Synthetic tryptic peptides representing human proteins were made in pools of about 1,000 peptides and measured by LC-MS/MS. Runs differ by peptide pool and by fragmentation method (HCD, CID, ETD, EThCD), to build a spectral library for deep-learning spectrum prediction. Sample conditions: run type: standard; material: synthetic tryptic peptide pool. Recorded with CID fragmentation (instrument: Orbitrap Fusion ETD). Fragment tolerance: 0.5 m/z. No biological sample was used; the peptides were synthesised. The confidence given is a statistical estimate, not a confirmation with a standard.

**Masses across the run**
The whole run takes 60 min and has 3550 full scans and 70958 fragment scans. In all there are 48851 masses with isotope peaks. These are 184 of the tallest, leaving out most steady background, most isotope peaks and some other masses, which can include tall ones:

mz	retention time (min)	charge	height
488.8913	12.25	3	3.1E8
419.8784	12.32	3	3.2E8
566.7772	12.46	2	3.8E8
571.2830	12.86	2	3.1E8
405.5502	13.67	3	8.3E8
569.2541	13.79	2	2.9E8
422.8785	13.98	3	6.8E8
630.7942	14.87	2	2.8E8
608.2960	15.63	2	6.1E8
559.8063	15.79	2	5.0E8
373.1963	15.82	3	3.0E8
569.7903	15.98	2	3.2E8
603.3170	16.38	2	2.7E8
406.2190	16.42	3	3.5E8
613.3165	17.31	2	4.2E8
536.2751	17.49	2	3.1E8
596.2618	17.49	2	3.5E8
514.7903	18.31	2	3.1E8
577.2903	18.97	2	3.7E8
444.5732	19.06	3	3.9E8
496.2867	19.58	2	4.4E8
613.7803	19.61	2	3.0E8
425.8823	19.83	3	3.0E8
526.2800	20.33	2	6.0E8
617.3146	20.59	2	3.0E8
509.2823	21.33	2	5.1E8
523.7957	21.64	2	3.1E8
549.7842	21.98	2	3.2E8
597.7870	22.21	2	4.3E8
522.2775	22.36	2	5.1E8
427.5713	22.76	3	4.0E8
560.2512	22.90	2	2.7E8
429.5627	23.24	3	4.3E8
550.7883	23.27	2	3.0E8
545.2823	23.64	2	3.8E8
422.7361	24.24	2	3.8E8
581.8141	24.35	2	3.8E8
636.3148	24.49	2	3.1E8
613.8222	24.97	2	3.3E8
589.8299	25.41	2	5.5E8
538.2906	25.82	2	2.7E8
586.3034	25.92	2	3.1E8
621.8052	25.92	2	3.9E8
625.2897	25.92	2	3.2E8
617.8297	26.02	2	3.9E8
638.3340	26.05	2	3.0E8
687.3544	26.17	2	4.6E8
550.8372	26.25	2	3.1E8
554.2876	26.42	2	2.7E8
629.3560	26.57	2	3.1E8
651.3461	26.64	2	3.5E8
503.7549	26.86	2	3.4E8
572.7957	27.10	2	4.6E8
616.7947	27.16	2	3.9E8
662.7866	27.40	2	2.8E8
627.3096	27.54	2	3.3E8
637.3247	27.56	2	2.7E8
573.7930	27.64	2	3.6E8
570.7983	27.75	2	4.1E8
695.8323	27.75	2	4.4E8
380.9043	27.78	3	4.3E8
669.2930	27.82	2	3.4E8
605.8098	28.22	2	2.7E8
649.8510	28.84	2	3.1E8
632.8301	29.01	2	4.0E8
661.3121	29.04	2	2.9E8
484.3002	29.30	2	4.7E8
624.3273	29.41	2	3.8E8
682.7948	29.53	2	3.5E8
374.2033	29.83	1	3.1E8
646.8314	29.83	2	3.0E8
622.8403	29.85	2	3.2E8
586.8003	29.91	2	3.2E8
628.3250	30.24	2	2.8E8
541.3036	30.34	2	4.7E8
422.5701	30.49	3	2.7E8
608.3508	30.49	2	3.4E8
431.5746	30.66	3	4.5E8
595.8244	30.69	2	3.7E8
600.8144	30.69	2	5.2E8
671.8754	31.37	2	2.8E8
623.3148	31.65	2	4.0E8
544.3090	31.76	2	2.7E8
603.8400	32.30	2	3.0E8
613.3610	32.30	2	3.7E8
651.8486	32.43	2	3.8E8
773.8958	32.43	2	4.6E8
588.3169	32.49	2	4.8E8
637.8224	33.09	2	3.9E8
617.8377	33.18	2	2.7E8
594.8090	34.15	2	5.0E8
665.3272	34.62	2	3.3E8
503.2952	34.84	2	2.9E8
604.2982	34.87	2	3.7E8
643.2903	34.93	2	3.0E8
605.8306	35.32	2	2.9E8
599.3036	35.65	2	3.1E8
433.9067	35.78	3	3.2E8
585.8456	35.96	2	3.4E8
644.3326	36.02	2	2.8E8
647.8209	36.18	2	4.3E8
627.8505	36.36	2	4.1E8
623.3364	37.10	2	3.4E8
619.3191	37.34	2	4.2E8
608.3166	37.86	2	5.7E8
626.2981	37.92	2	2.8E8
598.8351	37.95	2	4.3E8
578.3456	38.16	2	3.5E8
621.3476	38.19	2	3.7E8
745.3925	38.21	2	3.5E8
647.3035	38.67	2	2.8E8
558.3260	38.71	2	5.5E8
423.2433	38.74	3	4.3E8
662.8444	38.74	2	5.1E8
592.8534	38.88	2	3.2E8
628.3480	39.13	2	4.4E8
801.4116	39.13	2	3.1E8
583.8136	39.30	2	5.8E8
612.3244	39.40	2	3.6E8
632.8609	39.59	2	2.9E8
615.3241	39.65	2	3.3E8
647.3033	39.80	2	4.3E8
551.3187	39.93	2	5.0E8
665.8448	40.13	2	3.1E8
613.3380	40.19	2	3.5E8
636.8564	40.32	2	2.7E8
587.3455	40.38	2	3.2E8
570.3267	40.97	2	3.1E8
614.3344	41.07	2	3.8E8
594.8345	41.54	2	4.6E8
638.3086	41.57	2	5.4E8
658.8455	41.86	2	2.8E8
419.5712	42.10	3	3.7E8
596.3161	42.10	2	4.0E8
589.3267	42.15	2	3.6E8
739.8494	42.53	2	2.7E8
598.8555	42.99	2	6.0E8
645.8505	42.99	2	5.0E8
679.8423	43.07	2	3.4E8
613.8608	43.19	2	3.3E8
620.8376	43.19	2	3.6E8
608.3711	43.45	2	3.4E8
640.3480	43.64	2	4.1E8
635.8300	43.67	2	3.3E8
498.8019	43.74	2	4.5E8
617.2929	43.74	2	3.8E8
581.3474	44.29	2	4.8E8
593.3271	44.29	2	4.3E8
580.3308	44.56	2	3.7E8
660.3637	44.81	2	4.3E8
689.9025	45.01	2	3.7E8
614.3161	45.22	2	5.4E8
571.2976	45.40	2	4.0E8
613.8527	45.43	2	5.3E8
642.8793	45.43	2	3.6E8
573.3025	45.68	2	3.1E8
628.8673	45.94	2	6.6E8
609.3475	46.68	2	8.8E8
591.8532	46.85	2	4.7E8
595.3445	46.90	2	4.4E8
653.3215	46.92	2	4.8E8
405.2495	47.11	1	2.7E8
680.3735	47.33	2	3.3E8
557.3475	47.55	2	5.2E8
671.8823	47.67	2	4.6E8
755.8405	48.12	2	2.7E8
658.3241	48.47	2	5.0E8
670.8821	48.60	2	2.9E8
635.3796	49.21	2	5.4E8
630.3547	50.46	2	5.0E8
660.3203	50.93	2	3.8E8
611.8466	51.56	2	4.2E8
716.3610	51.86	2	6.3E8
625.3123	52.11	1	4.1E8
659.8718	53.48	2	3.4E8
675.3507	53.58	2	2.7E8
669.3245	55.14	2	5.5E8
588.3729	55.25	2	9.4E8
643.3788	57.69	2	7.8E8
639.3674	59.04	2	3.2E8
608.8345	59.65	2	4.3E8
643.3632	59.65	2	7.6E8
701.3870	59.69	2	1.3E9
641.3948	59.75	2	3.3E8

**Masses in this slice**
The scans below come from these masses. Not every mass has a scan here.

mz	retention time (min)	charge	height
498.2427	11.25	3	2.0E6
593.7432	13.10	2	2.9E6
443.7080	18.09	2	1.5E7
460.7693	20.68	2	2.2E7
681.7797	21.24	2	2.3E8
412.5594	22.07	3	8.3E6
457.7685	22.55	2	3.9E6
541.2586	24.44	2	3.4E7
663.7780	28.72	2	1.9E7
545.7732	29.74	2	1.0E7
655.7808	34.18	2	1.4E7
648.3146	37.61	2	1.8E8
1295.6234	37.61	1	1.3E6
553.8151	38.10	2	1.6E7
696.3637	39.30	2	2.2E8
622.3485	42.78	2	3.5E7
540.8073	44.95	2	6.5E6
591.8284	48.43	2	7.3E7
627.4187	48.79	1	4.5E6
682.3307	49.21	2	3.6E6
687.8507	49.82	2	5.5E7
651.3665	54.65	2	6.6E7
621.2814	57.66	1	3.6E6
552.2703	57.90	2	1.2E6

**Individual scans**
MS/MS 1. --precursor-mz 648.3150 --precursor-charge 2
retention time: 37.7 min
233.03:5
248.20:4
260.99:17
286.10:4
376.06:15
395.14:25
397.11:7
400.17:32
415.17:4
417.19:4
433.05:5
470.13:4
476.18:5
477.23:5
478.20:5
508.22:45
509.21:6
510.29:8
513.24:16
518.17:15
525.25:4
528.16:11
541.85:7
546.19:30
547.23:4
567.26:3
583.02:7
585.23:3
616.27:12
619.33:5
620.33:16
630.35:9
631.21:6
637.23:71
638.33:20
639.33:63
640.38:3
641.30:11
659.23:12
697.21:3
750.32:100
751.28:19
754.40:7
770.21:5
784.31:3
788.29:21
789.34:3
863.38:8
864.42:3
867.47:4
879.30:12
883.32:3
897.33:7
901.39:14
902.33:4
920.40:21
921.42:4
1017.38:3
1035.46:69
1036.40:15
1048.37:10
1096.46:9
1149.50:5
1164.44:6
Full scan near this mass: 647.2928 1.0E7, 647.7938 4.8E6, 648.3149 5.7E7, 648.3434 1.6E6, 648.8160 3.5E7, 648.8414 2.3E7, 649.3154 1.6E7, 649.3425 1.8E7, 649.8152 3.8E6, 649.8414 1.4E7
Assigned peaks: {"y2 +TK": 248.20, "y3 +M[+15.9949]": 395.14, "y4 +I": 508.22, "y5 +E": 637.23, "y6 +L": 750.32, "y7 +L": 863.38, "y8 +G": 920.40, "y9 +D": 1035.46, "y10 +E": 1164.44, "b2 +ME": 260.99, "b3 +D": 376.06, "b4 +G": 433.05, "b5 +L": 546.19, "b6 +L": 659.23, "b7 +E": 788.29, "b8 +I": 901.39, "b9 +M[+15.9949]": 1048.37, "b10 +T": 1149.50, "y5-H2O": 619.33, "y9-H2O": 1017.38, "b4-H2O": 415.17, "b5-H2O": 528.16, "b6-H2O": 641.30, "b7-H2O": 770.21, "b8-H2O": 883.32, "a2": 233.03, "y9 2+ or a5": 518.17, "precursor-H2O 2+": 639.33, "y4 isotope": 509.21, "b5 isotope": 547.23, "y5 isotope": 638.33, "y6 isotope": 751.28, "b7 isotope": 789.34, "y7 isotope": 864.42, "b8 isotope": 902.33, "y8 isotope": 921.42, "y9 isotope": 1036.40}
Peptide call: MEDGLLEIM[+15.9949]TK, probability 0.99

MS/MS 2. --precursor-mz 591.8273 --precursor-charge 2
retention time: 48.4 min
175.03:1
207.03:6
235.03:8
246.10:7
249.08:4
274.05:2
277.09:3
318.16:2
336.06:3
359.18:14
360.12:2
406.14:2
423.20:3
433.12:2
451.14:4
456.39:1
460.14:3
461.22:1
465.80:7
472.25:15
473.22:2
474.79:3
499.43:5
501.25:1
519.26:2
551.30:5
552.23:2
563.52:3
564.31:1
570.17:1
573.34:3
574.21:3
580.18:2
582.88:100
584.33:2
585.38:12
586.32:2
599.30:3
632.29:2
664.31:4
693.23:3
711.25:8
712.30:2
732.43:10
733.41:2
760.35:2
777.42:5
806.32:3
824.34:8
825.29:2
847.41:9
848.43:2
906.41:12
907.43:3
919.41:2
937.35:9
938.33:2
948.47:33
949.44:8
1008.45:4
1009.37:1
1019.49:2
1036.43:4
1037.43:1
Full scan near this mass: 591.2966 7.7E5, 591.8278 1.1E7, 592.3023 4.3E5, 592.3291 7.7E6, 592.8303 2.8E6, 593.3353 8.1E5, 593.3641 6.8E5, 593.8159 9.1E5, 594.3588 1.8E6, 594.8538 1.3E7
Assigned peaks: {"y1 +R": 175.03, "y2 +A": 246.10, "y3 +L": 359.18, "y4 +L": 472.25, "y5 +L": 585.38, "y6 +F": 732.43, "y7 +D": 847.41, "y8 +T": 948.47, "y8 2+": 474.79, "y9 +A": 1019.49, "b2 +YA": 235.03, "b3 +T": 336.06, "b4 +D": 451.14, "b6 +FL": 711.25, "b7 +L": 824.34, "b8 +L": 937.35, "b9 +A": 1008.45, "b3-H2O": 318.16, "b4-H2O": 433.12, "b5-H2O": 580.18, "b6-H2O": 693.23, "b7-H2O": 806.32, "b8-H2O": 919.41, "a2": 207.03, "a4": 423.20, "precursor-H2O 2+": 582.88, "y3 isotope": 360.12, "y4 isotope": 473.22, "y5 isotope": 586.32, "b6 isotope": 712.30, "y6 isotope": 733.41, "b7 isotope": 825.29, "y7 isotope": 848.43, "b8 isotope": 938.33, "y8 isotope": 949.44, "b9 isotope": 1009.37}
Peptide call: YATDFLLLAR, probability 0.99

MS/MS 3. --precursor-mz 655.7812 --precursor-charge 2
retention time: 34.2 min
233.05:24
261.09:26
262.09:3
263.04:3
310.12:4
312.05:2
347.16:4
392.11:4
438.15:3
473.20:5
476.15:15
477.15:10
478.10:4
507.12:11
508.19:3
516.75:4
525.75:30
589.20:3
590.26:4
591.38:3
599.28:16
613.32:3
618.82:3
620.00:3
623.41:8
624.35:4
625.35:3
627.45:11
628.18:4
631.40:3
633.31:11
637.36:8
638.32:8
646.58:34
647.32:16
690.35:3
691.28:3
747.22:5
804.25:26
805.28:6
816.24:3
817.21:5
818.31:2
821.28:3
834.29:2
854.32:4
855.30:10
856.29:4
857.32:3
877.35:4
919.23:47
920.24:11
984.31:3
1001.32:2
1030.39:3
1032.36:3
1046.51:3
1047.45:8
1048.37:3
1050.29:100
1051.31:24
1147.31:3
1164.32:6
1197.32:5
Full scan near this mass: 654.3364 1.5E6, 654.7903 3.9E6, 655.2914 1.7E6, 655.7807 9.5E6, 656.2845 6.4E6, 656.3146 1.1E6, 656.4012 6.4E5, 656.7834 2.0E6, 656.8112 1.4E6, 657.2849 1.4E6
Assigned peaks: {"y2 +YK": 310.12, "y3 +Y": 473.20, "y4 +C[+57.0215]": 633.31, "y5 +N": 747.22, "y6 +G": 804.25, "y7 +D": 919.23, "y8 +M": 1050.29, "y8 2+": 525.75, "y9 +F": 1197.32, "y9 2+": 599.28, "b2 +LF": 261.09, "b3 +M": 392.11, "b4 +D": 507.12, "b8": 1001.32, "b9 +Y": 1164.32, "y8-H2O": 1032.36, "b7-NH3": 821.28, "b8-NH3": 984.31, "b9-NH3": 1147.31, "a2": 233.05, "precursor-H2O 2+": 646.58, "b4 isotope": 508.19, "y6 isotope": 805.28, "y7 isotope": 920.24, "y8 isotope": 1051.31}
Peptide call: LFMDGNC[+57.0215]YYK, probability 0.99

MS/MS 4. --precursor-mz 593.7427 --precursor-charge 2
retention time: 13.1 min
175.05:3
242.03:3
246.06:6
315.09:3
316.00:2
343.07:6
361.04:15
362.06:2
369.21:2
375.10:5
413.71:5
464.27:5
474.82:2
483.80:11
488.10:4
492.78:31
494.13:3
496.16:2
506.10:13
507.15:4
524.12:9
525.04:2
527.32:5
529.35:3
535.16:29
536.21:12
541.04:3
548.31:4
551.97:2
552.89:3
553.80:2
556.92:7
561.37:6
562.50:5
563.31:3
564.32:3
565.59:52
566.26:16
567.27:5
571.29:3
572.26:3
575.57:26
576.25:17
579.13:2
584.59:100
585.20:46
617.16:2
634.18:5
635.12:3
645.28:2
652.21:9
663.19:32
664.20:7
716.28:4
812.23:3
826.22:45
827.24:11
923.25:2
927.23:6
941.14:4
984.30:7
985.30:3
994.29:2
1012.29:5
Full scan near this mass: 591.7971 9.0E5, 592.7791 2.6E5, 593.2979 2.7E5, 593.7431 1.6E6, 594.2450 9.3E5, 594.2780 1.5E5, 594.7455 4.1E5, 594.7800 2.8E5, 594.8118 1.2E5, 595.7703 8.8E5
Assigned peaks: {"y2 +AR": 246.06, "y3 +E": 375.10, "y4 +C[+57.0215]": 535.16, "y5 +Q": 663.19, "y6 +Y": 826.22, "y7 +T": 927.23, "y8 2+ +G": 492.78, "b4": 361.04, "b5 +Y": 524.12, "b6 +Q": 652.21, "b7 +C[+57.0215]": 812.23, "b9 +EA": 1012.29, "y5-H2O": 645.28, "y8-H2O 2+": 483.80, "b3-H2O": 242.03, "b4-H2O": 343.07, "b5-H2O": 506.10, "b6-H2O": 634.18, "b8-H2O": 923.25, "b9-H2O": 994.29, "a5": 496.16, "precursor-H2O 2+": 584.59, "b4 isotope": 362.06, "b5-H2O isotope": 507.15, "b5 isotope": 525.04, "y4 isotope": 536.21, "y5 isotope": 664.20, "y6 isotope": 827.24}
Peptide call: DSGTYQC[+57.0215]EAR, probability 0.99

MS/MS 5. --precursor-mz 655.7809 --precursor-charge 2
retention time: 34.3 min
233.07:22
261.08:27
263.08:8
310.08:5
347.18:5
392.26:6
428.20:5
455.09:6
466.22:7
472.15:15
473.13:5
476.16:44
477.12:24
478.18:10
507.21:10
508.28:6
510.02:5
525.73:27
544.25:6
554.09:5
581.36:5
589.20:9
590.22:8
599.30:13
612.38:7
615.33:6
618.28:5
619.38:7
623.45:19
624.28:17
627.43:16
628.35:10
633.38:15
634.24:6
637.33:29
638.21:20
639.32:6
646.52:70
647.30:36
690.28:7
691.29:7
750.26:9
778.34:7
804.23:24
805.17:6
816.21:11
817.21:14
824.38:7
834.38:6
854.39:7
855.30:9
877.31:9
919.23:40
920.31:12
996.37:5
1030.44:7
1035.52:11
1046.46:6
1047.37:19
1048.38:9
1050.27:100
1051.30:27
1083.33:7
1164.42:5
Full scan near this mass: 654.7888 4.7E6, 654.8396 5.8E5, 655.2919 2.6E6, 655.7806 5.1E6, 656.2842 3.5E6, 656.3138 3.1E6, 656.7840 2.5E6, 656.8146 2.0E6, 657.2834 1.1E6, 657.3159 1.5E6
Same precursor as scan 3 and at about the same time. The peaks in common include scan 3's b9, y2, y4, y6, y7, y8, y8 2+ and y9 2+.
Assigned peaks: {"y2 +YK": 310.08, "y4 +C[+57.0215]Y": 633.38, "y6 +GN": 804.23, "y7 +D": 919.23, "y8 +M": 1050.27, "y8 2+": 525.73, "y9 2+ +F": 599.30, "b2 +LF": 261.08, "b3 +M": 392.26, "b4 +D": 507.21, "b9": 1164.42, "y3-H2O": 455.09, "y4-H2O": 615.33, "a2": 233.07, "precursor-H2O 2+": 646.52, "y4 isotope": 634.24, "y6 isotope": 805.17, "y7 isotope": 920.31, "y8 isotope": 1051.30}
Peptide call: LFMDGNC[+57.0215]YYK, probability 0.99

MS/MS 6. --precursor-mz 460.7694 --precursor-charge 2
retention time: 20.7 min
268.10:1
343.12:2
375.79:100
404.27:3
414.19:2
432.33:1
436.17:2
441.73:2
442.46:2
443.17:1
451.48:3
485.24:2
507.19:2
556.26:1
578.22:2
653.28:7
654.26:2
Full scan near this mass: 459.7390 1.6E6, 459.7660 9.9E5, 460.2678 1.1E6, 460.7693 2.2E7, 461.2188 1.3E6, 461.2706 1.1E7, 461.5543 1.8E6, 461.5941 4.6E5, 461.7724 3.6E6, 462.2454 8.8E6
Assigned peaks: {"y3 +PAR": 343.12, "y4 +A": 414.19, "y5 +A": 485.24, "y7 +PA": 653.28, "y8 2+ +P": 375.79, "y9 2+ +G": 404.27, "b3 +LGP": 268.10, "b5 +PA": 436.17, "b6 +A": 507.19, "b7 +A": 578.22, "y7 isotope": 654.26}
Peptide call: LGPPAAAPAR, probability 0.99

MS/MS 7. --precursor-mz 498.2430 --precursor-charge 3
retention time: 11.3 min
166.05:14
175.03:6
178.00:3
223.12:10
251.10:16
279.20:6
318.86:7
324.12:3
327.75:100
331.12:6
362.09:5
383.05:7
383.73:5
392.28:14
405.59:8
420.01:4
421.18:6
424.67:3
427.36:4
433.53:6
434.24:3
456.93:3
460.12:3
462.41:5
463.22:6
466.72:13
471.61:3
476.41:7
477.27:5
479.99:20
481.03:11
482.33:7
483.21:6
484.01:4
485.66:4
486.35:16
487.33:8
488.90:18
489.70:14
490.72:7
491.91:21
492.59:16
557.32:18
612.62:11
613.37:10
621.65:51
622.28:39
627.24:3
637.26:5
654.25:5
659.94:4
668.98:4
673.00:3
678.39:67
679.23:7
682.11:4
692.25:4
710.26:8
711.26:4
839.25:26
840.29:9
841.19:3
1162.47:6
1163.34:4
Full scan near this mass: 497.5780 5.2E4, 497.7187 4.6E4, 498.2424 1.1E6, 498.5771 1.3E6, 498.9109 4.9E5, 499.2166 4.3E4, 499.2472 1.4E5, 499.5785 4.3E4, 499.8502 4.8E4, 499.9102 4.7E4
Assigned peaks: {"y1 +R": 175.03, "y2 +R": 331.12, "y2 2+": 166.05, "y4 +PE": 557.32, "y4 2+": 279.20, "y5 +P": 654.25, "y5 2+": 327.75, "y6 2+ +E": 392.28, "y7 2+ +E": 456.93, "y10 2+ +ENS": 621.65, "y11 2+ +L": 678.39, "b2 +HL": 251.10, "b6": 710.26, "b7 +E": 839.25, "b10 +PPE": 1162.47, "b11 2+ +R": 659.94, "y5-NH3": 637.26, "b3-H2O": 362.09, "b6-H2O": 692.25, "a2": 223.12, "precursor-H2O 3+": 492.59, "b6 isotope": 711.26, "b7 isotope": 840.29, "b10 isotope": 1163.34}
Peptide call: HLENSEEPPERR, probability 0.99

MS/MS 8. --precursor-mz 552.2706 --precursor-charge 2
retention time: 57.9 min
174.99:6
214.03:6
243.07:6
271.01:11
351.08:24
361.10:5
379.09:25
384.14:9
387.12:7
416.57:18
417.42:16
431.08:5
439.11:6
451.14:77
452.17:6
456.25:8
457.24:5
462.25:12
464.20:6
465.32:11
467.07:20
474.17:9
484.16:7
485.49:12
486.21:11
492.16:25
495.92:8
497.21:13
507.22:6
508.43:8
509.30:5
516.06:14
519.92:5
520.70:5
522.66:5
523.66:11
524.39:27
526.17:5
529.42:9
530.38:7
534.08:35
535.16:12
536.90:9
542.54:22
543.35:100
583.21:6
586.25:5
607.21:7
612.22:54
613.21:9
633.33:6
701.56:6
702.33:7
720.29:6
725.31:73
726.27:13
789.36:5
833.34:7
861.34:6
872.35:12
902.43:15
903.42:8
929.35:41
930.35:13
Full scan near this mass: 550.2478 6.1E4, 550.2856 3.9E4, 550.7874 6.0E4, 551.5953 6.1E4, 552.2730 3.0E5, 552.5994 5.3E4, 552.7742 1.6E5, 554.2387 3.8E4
Assigned peaks: {"y2 +HD": 271.01, "y3 +L": 384.14, "y4 +L": 497.21, "y5 +D": 612.22, "y6 +I": 725.31, "y7 +F": 872.35, "y8 +G": 929.35, "y8 2+": 465.32, "b2 +SS": 174.99, "b4 +GF": 379.09, "b5 +I": 492.16, "b6 +D": 607.21, "b7 +L": 720.29, "b8 +L": 833.34, "b3-H2O": 214.03, "b4-H2O": 361.10, "b5-H2O": 474.17, "b7-H2O": 702.33, "a4": 351.08, "a5": 464.20, "precursor-H2O 2+": 543.35, "y5 isotope": 613.21, "y6 isotope": 726.27, "y8 isotope": 930.35}
Peptide call: SSGFIDLLHD, probability 0.99

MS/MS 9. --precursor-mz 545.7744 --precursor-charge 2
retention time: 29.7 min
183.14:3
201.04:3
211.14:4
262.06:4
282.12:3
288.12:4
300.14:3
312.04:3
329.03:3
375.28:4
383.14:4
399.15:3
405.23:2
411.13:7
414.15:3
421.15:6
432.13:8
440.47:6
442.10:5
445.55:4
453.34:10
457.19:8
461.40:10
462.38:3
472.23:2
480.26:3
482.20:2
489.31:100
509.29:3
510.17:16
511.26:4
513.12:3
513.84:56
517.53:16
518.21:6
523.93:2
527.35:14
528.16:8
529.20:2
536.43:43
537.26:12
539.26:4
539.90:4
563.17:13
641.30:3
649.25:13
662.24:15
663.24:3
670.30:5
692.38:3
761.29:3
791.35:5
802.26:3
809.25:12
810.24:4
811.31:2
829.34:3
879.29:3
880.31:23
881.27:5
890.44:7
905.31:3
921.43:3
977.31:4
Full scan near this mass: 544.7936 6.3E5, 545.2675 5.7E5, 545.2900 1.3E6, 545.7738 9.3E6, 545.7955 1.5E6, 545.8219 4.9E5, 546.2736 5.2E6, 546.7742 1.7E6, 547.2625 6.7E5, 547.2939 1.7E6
Assigned peaks: {"y3 +M[+15.9949]VR": 421.15, "y5 +LD": 649.25, "y6 +C[+57.0215]": 809.25, "y7 +A": 880.31, "y8 +P": 977.31, "y8 2+": 489.31, "b2 +LP": 211.14, "b3 +A": 282.12, "b4 +C[+57.0215]": 442.10, "b6 +LD": 670.30, "y4-H2O": 518.21, "y6-H2O": 791.35, "a2": 183.14, "a4": 414.15, "precursor-H2O 2+": 536.43, "y6 isotope": 810.24, "y7 isotope": 881.27}
Peptide call: LPAC[+57.0215]LDM[+15.9949]VR, probability 0.99

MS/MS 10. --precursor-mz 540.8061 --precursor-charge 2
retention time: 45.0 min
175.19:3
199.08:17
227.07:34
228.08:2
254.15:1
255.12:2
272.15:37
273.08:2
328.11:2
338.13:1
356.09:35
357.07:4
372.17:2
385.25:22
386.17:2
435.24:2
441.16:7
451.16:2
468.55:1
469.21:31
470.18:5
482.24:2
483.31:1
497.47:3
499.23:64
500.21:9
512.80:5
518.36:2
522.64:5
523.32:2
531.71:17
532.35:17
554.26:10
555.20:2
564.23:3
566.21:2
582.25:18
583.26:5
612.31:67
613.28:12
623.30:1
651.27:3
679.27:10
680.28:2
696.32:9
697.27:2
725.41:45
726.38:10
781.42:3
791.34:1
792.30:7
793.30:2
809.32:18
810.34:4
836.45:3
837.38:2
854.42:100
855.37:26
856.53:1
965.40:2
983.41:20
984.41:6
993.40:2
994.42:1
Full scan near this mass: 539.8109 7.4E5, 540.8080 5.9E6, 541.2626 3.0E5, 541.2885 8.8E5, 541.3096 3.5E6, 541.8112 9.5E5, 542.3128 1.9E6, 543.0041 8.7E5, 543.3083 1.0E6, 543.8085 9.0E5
Assigned peaks: {"y1 +R": 175.19, "y2 +P": 272.15, "y3 +L": 385.25, "y4 +N": 499.23, "y5 +L": 612.31, "y6 +L": 725.41, "y7 +E": 854.42, "y8 +E": 983.41, "b2 +PE": 227.07, "b3 +E": 356.09, "b4 +L": 469.21, "b5 +L": 582.25, "b6 +N": 696.32, "b7 +L": 809.32, "y7-H2O": 836.45, "b3-H2O": 338.13, "b4-H2O": 451.16, "b5-H2O": 564.23, "b6-NH3": 679.27, "b7-H2O": 791.34, "b7-NH3": 792.30, "a2": 199.08, "a3": 328.11, "a4": 441.16, "a5": 554.26, "a7": 781.42, "precursor-H2O 2+": 531.71, "b3 isotope": 357.07, "y3 isotope": 386.17, "b4 isotope": 470.18, "y4 isotope": 500.21, "b5 isotope": 583.26, "y5 isotope": 613.28, "b6-NH3 isotope": 680.28, "b6 isotope": 697.27, "y6 isotope": 726.38, "b7-NH3 isotope": 793.30, "b7 isotope": 810.34, "y7 isotope": 855.37, "y8 isotope": 984.41}
Peptide call: PEELLNLPR, probability 0.99

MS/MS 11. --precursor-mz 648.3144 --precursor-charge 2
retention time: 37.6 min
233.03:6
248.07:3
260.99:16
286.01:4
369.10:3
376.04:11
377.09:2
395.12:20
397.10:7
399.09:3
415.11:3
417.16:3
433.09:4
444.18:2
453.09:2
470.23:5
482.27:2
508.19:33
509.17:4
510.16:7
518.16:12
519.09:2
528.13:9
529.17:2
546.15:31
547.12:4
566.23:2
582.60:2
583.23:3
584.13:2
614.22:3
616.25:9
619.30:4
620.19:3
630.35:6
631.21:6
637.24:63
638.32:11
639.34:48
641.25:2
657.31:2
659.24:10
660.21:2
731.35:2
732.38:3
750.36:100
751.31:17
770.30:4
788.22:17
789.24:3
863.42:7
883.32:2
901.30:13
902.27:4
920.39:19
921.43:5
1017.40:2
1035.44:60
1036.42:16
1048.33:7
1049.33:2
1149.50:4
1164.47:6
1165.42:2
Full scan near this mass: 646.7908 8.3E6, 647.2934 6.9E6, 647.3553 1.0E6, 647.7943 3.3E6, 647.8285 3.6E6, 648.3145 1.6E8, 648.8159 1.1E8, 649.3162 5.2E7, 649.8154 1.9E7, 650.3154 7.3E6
Same precursor as scan 1 and at about the same time. Shared peaks include scan 1's y3, y4, y5, y6, y7, y8, y9 and y10.
Assigned peaks: {"y2 +TK": 248.07, "y3 +M[+15.9949]": 395.12, "y4 +I": 508.19, "y5 +E": 637.24, "y6 +L": 750.36, "y7 +L": 863.42, "y8 +G": 920.39, "y9 +D": 1035.44, "y10 +E": 1164.47, "b2 +ME": 260.99, "b3 +D": 376.04, "b4 +G": 433.09, "b5 +L": 546.15, "b6 +L": 659.24, "b7 +E": 788.22, "b8 +I": 901.30, "b9 +M[+15.9949]": 1048.33, "b10 +T": 1149.50, "y5-H2O": 619.30, "y6-H2O": 732.38, "y9-H2O": 1017.40, "b4-H2O": 415.11, "b5-H2O": 528.13, "b6-H2O": 641.25, "b7-H2O": 770.30, "b8-H2O": 883.32, "a2": 233.03, "y9 2+ or a5": 518.16, "precursor-H2O 2+": 639.34, "y4 isotope": 509.17, "b5-H2O isotope": 529.17, "b5 isotope": 547.12, "y5 isotope": 638.32, "b6 isotope": 660.21, "y6 isotope": 751.31, "b7 isotope": 789.24, "b8 isotope": 902.27, "y8 isotope": 921.43, "y9 isotope": 1036.42, "b9 isotope": 1049.33, "y10 isotope": 1165.42}
Peptide call: MEDGLLEIM[+15.9949]TK, probability 0.99

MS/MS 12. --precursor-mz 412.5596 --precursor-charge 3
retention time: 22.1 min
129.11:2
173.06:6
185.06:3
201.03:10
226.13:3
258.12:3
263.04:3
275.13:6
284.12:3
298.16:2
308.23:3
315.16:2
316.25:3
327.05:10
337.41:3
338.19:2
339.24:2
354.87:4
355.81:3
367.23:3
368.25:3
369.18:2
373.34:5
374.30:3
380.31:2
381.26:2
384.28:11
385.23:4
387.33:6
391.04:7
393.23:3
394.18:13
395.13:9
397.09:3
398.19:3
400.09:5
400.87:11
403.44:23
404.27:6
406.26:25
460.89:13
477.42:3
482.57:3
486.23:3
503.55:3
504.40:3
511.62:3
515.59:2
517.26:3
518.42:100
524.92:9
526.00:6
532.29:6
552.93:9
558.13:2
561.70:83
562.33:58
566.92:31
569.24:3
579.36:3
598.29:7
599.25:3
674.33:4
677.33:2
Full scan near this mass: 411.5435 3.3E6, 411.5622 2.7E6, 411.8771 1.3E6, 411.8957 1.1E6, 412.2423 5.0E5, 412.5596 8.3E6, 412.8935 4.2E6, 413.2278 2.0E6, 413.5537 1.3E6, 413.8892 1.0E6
Assigned peaks: {"y2 +KK": 275.13, "y4 +QE": 532.29, "y6 +AA": 674.33, "y8 2+ +FV": 460.89, "y9 2+ +D": 518.42, "y10 2+ +S": 561.70, "b2 +LS": 201.03, "b3 +D": 316.25, "y10-H2O 2+": 552.93}
Peptide call: LSDFVAAQEKK, probability 0.99

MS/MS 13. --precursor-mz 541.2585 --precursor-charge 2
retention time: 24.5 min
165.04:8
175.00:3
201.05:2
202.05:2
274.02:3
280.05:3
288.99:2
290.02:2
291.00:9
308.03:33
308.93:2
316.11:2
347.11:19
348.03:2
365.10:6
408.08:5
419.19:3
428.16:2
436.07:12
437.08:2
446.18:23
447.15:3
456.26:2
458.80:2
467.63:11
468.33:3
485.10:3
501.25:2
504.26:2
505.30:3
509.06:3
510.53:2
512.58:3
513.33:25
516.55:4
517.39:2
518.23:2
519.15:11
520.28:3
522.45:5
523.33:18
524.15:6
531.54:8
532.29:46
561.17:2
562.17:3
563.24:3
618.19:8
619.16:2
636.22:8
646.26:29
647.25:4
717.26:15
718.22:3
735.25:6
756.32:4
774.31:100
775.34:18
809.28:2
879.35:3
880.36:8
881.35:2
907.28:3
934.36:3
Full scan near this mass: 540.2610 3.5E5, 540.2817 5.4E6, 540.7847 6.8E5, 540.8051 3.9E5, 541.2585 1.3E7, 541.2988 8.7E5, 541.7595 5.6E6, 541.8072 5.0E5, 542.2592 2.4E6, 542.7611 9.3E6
Assigned peaks: {"y1 +R": 175.00, "y3 +GD": 347.11, "y4 +V": 446.18, "y6 +TV": 646.26, "y8 +GA": 774.31, "y9 +C[+57.0215]": 934.36, "y9 2+": 467.63, "b2 +FC[+57.0215]": 308.03, "b3 +G": 365.10, "b4 +A": 436.07, "b6 +TV": 636.22, "b7 +V": 735.25, "b9 +GD": 907.28, "y4-H2O": 428.16, "y8-H2O": 756.32, "b2-NH3": 291.00, "b5-H2O": 519.15, "b6-H2O": 618.19, "a2": 280.05, "a4": 408.08, "a9": 879.35, "y7 or b7-H2O": 717.26, "precursor-H2O 2+": 532.29, "b4 isotope": 437.08, "y4 isotope": 447.15, "b5-H2O isotope": 520.28, "b6-H2O isotope": 619.16, "y6 isotope": 647.25, "y8 isotope": 775.34}
Peptide call: FC[+57.0215]GATVVGDR, probability 0.99

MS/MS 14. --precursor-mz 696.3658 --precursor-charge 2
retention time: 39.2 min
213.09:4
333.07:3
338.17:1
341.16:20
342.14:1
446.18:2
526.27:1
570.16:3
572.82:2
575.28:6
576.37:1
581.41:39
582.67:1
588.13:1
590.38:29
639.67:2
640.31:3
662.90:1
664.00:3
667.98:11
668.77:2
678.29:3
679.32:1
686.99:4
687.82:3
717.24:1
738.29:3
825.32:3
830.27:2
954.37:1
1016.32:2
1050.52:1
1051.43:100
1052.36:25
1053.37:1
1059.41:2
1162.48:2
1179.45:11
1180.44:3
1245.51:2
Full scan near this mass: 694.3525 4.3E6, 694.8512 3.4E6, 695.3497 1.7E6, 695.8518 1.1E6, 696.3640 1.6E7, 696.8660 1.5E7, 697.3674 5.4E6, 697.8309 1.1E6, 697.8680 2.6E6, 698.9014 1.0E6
Assigned peaks: {"y2 +WK": 333.07, "y3 +L": 446.18, "y4 +E": 575.28, "y5 +Y": 738.29, "y6 +S": 825.32, "y8 +PE": 1051.43, "y9 +Q": 1179.45, "y9 2+": 590.38, "y10 2+ +V": 640.31, "b2 +IV": 213.09, "b3 +Q": 341.16, "b9": 1059.41, "b10 +W": 1245.51, "y9-H2O 2+": 581.41, "y4 isotope": 576.37, "y8 isotope": 1052.36, "y9 isotope": 1180.44}
Peptide call: IVQPESYELWK, probability 0.99

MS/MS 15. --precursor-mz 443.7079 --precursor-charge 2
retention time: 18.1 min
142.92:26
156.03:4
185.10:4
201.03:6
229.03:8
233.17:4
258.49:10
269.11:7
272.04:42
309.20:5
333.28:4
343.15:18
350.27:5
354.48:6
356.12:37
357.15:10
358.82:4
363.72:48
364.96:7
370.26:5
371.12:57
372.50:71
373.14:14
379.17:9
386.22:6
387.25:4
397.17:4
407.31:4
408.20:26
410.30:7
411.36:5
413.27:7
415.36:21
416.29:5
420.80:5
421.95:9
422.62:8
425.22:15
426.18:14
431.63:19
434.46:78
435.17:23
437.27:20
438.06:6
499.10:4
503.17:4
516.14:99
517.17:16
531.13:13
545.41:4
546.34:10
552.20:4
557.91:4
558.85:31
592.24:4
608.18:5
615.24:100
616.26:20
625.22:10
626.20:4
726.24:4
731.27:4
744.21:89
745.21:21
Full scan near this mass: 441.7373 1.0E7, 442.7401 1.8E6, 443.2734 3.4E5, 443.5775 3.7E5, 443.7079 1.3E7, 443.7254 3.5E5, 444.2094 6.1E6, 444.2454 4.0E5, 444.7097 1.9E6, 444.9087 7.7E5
Assigned peaks: {"y1 +H": 156.03, "y2 +L": 269.11, "y3 +S": 356.12, "y4 +C[+57.0215]": 516.14, "y4 2+": 258.49, "y5 +V": 615.24, "y6 +E": 744.21, "y6 2+": 372.50, "y7 2+ +A": 408.20, "b2 +AA": 142.92, "b3 +E": 272.04, "b4 +V": 371.12, "b5 +C[+57.0215]": 531.13, "b7 +SL": 731.27, "y6-H2O": 726.24, "a4": 343.15, "a5": 503.17, "precursor-H2O 2+": 434.46, "y3 isotope": 357.15, "y4 isotope": 517.17, "y5 isotope": 616.26, "y6 isotope": 745.21}
Peptide call: AAEVC[+57.0215]SLH, probability 0.99

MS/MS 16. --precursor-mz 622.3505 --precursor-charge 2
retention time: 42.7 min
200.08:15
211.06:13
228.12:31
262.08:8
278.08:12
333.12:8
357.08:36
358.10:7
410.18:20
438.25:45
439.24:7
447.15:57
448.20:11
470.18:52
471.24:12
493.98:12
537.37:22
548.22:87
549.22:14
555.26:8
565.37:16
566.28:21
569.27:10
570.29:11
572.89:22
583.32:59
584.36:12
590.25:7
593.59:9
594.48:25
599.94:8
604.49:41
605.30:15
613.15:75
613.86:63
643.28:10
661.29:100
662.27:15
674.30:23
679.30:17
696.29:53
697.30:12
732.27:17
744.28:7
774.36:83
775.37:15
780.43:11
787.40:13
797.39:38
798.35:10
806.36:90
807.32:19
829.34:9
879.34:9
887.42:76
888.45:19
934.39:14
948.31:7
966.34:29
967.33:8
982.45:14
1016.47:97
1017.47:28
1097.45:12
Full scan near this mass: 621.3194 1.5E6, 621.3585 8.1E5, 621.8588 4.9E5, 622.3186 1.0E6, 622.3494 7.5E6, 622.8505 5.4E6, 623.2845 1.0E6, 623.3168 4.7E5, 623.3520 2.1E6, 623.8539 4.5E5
Assigned peaks: {"y2 +DK": 262.08, "y3 +A": 333.12, "y4 +N": 447.15, "y5 +T": 548.22, "y6 +L": 661.29, "y7 +L": 774.36, "y8 +L": 887.42, "y9 +E": 1016.47, "b2 +NL": 228.12, "b3 +E": 357.08, "b4 +L": 470.18, "b5 +L": 583.32, "b6 +L": 696.29, "b7 +T": 797.39, "b9 +NA": 982.45, "b10 +D": 1097.45, "y6-H2O": 643.28, "b2-NH3": 211.06, "b5-NH3": 566.28, "b6-NH3": 679.30, "b7-NH3": 780.43, "a2": 200.08, "a5": 555.26, "y10 2+ or b5-H2O": 565.37, "precursor-H2O 2+": 613.15, "b3 isotope": 358.10, "y4 isotope": 448.20, "b4 isotope": 471.24, "y5 isotope": 549.22, "b5 isotope": 584.36, "y6 isotope": 662.27, "b6 isotope": 697.30, "y7 isotope": 775.37, "b7 isotope": 798.35, "y8 isotope": 888.45, "y9 isotope": 1017.47}
Peptide call: NLELLLTNADK, probability 0.99

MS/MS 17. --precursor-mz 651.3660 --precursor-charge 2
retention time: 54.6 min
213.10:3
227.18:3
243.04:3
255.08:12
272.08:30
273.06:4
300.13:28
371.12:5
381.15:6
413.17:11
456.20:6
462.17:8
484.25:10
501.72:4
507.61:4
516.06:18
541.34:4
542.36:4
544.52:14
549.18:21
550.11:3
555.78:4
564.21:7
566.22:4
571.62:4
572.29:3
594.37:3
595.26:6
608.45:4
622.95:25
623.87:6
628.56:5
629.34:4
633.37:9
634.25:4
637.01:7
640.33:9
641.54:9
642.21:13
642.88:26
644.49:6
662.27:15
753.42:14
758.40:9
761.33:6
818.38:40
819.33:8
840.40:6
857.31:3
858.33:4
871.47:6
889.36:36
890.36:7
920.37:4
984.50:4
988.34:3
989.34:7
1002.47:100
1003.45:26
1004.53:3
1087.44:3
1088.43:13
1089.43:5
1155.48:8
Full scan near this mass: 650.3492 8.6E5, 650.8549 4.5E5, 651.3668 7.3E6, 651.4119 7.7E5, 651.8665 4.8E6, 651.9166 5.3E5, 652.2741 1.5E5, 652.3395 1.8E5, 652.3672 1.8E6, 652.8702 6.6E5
Assigned peaks: {"y3 +WEK": 462.17, "y4 +S": 549.18, "y5 +L": 662.27, "y6 +V": 761.33, "y6 2+": 381.15, "y7 +G": 818.38, "y8 +A": 889.36, "y9 +L": 1002.47, "y9 2+": 501.72, "b2 +WI": 300.13, "b3 +L": 413.17, "b4 +A": 484.25, "b5 +G": 541.34, "b6 +V": 640.33, "b7 +L": 753.42, "b8 +S": 840.40, "b10 +WE": 1155.48, "y8-H2O": 871.47, "y9-H2O": 984.50, "a2": 272.08, "a4": 456.20, "precursor-H2O 2+": 642.21, "y4 isotope": 550.11, "y7 isotope": 819.33, "y8 isotope": 890.36, "y9 isotope": 1003.45}
Peptide call: WILAGVLSWEK, probability 0.99

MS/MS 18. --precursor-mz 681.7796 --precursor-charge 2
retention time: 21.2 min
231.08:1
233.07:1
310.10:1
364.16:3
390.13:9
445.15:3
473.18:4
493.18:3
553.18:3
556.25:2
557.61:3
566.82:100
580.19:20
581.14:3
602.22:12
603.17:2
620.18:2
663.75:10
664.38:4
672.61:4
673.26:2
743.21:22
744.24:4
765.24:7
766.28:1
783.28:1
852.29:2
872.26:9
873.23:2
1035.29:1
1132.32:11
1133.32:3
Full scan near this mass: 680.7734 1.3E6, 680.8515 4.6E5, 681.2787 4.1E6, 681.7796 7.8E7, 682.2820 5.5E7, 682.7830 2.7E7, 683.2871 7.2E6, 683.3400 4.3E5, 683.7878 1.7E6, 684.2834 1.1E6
Assigned peaks: {"y3 +C[+57.0215]GK": 364.16, "y4 +E": 493.18, "y5 +S": 580.19, "y6 +Y": 743.21, "y7 +E": 872.26, "y9 +PY": 1132.32, "y9 2+": 566.82, "b2 +ET": 231.08, "b5 +PYE": 620.18, "b6 +Y": 783.28, "y9-H2O 2+": 557.61, "b3-H2O": 310.10, "b4-H2O": 473.18, "b5-H2O": 602.22, "b6-H2O": 765.24, "b7-H2O": 852.29, "precursor-H2O 2+": 672.61, "y5 isotope": 581.14, "y6 isotope": 744.24, "b6-H2O isotope": 766.28, "y7 isotope": 873.23, "y9 isotope": 1133.32}
Peptide call: ETPYEYSEC[+57.0215]GK, probability 0.99

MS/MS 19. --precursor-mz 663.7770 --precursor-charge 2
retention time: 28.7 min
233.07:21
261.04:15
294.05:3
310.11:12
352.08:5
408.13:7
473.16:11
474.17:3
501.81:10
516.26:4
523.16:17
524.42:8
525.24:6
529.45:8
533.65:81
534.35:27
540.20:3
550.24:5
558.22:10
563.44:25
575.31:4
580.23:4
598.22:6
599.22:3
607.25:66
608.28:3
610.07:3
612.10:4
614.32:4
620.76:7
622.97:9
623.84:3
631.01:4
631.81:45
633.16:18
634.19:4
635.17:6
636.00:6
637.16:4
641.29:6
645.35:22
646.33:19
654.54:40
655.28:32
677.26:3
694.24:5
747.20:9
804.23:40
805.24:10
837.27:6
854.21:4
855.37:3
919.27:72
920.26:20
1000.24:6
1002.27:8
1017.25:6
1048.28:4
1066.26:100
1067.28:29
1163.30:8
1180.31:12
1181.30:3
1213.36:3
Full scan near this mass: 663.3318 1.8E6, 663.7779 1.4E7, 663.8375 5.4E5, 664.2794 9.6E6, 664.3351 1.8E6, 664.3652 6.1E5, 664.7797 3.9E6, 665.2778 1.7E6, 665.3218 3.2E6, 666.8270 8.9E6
Against scan 3, the neutral mass is about 15.99 Da heavier. The peaks in common include scan 3's b2, y2, y3, y4, y5, y6 and y7. Shifted by that mass: scan 3's b3 to 408.13, b4 to 523.16, b8 to 1017.25, b9 to 1180.31, y8 to 1066.26.
Assigned peaks: {"y2 +YK": 310.11, "y3 +Y": 473.16, "y4 +C[+57.0215]": 633.16, "y5 +N": 747.20, "y6 +G": 804.23, "y7 +D": 919.27, "y8 +M[+15.9949]": 1066.26, "y8 2+": 533.65, "y9 +F": 1213.36, "y9 2+": 607.25, "b2 +LF": 261.04, "b3 +M[+15.9949]": 408.13, "b4 +D": 523.16, "b5 +G": 580.23, "b6 +N": 694.24, "b7 +C[+57.0215]": 854.21, "b8 +Y": 1017.25, "b9 +Y": 1180.31, "y8-H2O": 1048.28, "b6-NH3": 677.26, "b7-NH3": 837.27, "b8-NH3": 1000.24, "b9-NH3": 1163.30, "a2": 233.07, "precursor-H2O 2+": 654.54, "y3 isotope": 474.17, "y4 isotope": 634.19, "y6 isotope": 805.24, "y7 isotope": 920.26, "y8 isotope": 1067.28, "b9 isotope": 1181.30}
Peptide call: LFM[+15.9949]DGNC[+57.0215]YYK, probability 0.99

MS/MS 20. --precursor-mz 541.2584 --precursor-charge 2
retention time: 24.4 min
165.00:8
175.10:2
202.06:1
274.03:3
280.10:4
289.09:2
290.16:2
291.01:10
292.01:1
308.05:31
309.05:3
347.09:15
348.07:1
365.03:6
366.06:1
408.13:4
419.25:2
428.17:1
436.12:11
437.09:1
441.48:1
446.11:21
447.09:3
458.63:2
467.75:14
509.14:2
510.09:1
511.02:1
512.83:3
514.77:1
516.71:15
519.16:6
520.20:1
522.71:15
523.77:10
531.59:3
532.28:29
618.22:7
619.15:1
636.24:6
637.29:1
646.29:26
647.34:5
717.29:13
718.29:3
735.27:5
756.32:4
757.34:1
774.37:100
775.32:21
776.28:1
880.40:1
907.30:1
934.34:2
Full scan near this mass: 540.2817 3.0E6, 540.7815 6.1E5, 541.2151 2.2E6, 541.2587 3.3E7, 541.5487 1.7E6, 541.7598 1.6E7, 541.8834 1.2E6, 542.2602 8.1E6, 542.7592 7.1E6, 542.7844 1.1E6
The same precursor as scan 13 and at about the same time. Shared peaks include that scan's b7, b9, y1, y4, y6, y8, y9 and y9 2+.
Assigned peaks: {"y1 +R": 175.10, "y4 +VGD": 446.11, "y6 +TV": 646.29, "y7 +A": 717.29, "y8 +G": 774.37, "y9 +C[+57.0215]": 934.34, "y9 2+": 467.75, "b2 +FC[+57.0215]": 308.05, "b3 +G": 365.03, "b4 +A": 436.12, "b6 +TV": 636.24, "b7 +V": 735.27, "b9 +GD": 907.30, "y8-H2O": 756.32, "b2-NH3": 291.01, "b5-H2O": 519.16, "b6-H2O": 618.22, "a2": 280.10, "a4": 408.13, "y3 or b3-H2O": 347.09, "precursor-H2O 2+": 532.28, "b3 isotope": 366.06, "b4 isotope": 437.09, "y4 isotope": 447.09, "b5-H2O isotope": 520.20, "b6-H2O isotope": 619.15, "b6 isotope": 637.29, "y6 isotope": 647.34, "y8 isotope": 775.32}
Peptide call: FC[+57.0215]GATVVGDR, probability 0.99

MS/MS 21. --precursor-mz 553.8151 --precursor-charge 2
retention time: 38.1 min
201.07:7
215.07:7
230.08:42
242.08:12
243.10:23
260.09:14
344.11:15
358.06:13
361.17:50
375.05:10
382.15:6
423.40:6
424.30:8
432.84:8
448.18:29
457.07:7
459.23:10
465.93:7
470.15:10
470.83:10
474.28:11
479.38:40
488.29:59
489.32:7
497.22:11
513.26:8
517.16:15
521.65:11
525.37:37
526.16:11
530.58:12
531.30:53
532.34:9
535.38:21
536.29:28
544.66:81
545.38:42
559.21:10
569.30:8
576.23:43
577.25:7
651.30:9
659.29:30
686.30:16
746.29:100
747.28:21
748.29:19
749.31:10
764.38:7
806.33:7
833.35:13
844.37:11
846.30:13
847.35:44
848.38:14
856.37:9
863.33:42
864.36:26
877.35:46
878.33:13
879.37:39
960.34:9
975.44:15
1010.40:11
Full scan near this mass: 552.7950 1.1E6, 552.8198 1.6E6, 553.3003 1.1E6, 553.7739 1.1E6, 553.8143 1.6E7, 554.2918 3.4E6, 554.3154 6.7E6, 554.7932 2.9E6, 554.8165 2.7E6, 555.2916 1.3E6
Assigned peaks: {"y2 +QL": 260.09, "y3 +T": 361.17, "y4 +L": 474.28, "y5 +G": 531.30, "y6 +Q": 659.29, "y7 +F": 806.33, "y8 +A": 877.35, "b2 +TK": 230.08, "b4 +AF": 448.18, "b5 +Q": 576.23, "b7 +GL": 746.29, "b8 +T": 847.35, "b8 2+": 424.30, "b9 +Q": 975.44, "b9 2+": 488.29, "y2-H2O": 242.08, "y2-NH3": 243.10, "y3-NH3": 344.11, "y4-NH3": 457.07, "y5-H2O": 513.26, "b5-NH3": 559.21, "precursor-H2O 2+": 544.66, "y5 isotope": 532.34, "b5 isotope": 577.25, "b7 isotope": 747.28, "b8 isotope": 848.38, "y8 isotope": 878.33}
Peptide call: TKAFQGLTQL, probability 0.99

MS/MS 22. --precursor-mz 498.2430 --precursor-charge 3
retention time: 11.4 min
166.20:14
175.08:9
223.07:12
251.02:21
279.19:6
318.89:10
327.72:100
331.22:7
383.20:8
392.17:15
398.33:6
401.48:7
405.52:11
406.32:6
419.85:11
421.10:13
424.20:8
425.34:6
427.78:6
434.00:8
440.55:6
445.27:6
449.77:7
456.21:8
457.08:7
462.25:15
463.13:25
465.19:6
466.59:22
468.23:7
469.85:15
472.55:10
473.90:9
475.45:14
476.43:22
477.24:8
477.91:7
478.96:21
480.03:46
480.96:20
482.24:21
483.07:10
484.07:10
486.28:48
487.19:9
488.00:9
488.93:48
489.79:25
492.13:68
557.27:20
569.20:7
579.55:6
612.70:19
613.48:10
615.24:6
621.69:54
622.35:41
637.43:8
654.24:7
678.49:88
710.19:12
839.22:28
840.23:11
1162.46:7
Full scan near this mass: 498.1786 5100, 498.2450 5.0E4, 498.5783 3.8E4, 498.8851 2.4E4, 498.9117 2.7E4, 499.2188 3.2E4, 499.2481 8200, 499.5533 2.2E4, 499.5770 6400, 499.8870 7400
Same precursor as scan 7 and at about the same time. The peaks in common include that scan's y2, y2 2+, y4 2+, y5, y5 2+, y6 2+, y10 2+ and y11 2+.
Assigned peaks: {"y1 +R": 175.08, "y2 +R": 331.22, "y2 2+": 166.20, "y4 2+ +PE": 279.19, "y5 +P": 654.24, "y5 2+": 327.72, "y6 2+ +E": 392.17, "y10 2+": 621.69, "y11 2+ +L": 678.49, "b2 +HL": 251.02, "b6": 710.19, "b7 +E": 839.22, "b10 +PPE": 1162.46, "y6-H2O 2+": 383.20, "y10-H2O 2+": 612.70, "a2": 223.07, "y4 or y9 2+": 557.27, "precursor-H2O 3+": 492.13, "b7 isotope": 840.23}
Peptide call: HLENSEEPPERR, probability 0.99

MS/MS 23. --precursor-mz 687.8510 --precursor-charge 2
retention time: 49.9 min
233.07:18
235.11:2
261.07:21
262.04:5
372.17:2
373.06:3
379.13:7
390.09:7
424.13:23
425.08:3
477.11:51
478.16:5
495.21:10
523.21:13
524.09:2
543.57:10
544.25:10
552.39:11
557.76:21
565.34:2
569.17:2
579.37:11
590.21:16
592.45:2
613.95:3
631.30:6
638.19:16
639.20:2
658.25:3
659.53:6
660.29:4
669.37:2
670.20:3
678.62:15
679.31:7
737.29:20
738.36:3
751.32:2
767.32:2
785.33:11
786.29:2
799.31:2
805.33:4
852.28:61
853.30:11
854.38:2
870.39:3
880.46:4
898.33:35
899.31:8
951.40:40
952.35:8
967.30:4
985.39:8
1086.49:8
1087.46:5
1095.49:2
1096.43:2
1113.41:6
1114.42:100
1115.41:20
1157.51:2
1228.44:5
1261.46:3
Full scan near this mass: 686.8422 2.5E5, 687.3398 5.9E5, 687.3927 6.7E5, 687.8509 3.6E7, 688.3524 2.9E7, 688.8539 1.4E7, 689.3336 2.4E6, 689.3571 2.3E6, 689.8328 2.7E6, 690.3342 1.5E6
Assigned peaks: {"y2 +DK": 262.04, "y3 +Q": 390.09, "y4 +S": 477.11, "y5 +L": 590.21, "y6 +F": 737.29, "y7 +D": 852.28, "y8 +V": 951.40, "y9 +Y": 1114.42, "y9 2+": 557.76, "y10 +F": 1261.46, "y10 2+": 631.30, "b2 +LF": 261.07, "b3 +Y": 424.13, "b4 +V": 523.21, "b5 +D": 638.19, "b6 +F": 785.33, "b7 +L": 898.33, "b8 +S": 985.39, "b9 +Q": 1113.41, "b10 +D": 1228.44, "y3-H2O": 372.17, "y3-NH3": 373.06, "b6-H2O": 767.32, "b7-H2O": 880.46, "b9-H2O": 1095.49, "a2": 233.07, "a4": 495.21, "a7": 870.39, "precursor-H2O 2+": 678.62, "b3 isotope": 425.08, "y4 isotope": 478.16, "b4 isotope": 524.09, "b5 isotope": 639.20, "y6 isotope": 738.36, "b6 isotope": 786.29, "y7 isotope": 853.30, "b7 isotope": 899.31, "y8 isotope": 952.35, "y9 isotope": 1115.41}
Peptide call: LFYVDFLSQDK, probability 0.99

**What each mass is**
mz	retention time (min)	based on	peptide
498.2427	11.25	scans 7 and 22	HLENSEEPPERR
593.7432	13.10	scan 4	DSGTYQC[+57.0215]EAR
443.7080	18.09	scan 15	AAEVC[+57.0215]SLH
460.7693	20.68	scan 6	LGPPAAAPAR
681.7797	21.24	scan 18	ETPYEYSEC[+57.0215]GK
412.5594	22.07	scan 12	LSDFVAAQEKK
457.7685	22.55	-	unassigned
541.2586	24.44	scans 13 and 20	FC[+57.0215]GATVVGDR
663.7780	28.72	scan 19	LFM[+15.9949]DGNC[+57.0215]YYK
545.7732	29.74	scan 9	LPAC[+57.0215]LDM[+15.9949]VR
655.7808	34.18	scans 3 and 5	LFMDGNC[+57.0215]YYK
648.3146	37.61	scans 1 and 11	MEDGLLEIM[+15.9949]TK
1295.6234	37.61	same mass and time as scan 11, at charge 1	MEDGLLEIM[+15.9949]TK
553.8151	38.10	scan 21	TKAFQGLTQL
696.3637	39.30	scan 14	IVQPESYELWK
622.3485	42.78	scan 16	NLELLLTNADK
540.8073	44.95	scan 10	PEELLNLPR
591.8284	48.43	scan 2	YATDFLLLAR
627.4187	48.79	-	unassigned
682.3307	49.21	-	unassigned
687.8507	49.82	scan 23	LFYVDFLSQDK
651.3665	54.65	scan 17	WILAGVLSWEK
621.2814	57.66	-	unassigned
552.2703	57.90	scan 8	SSGFIDLLHD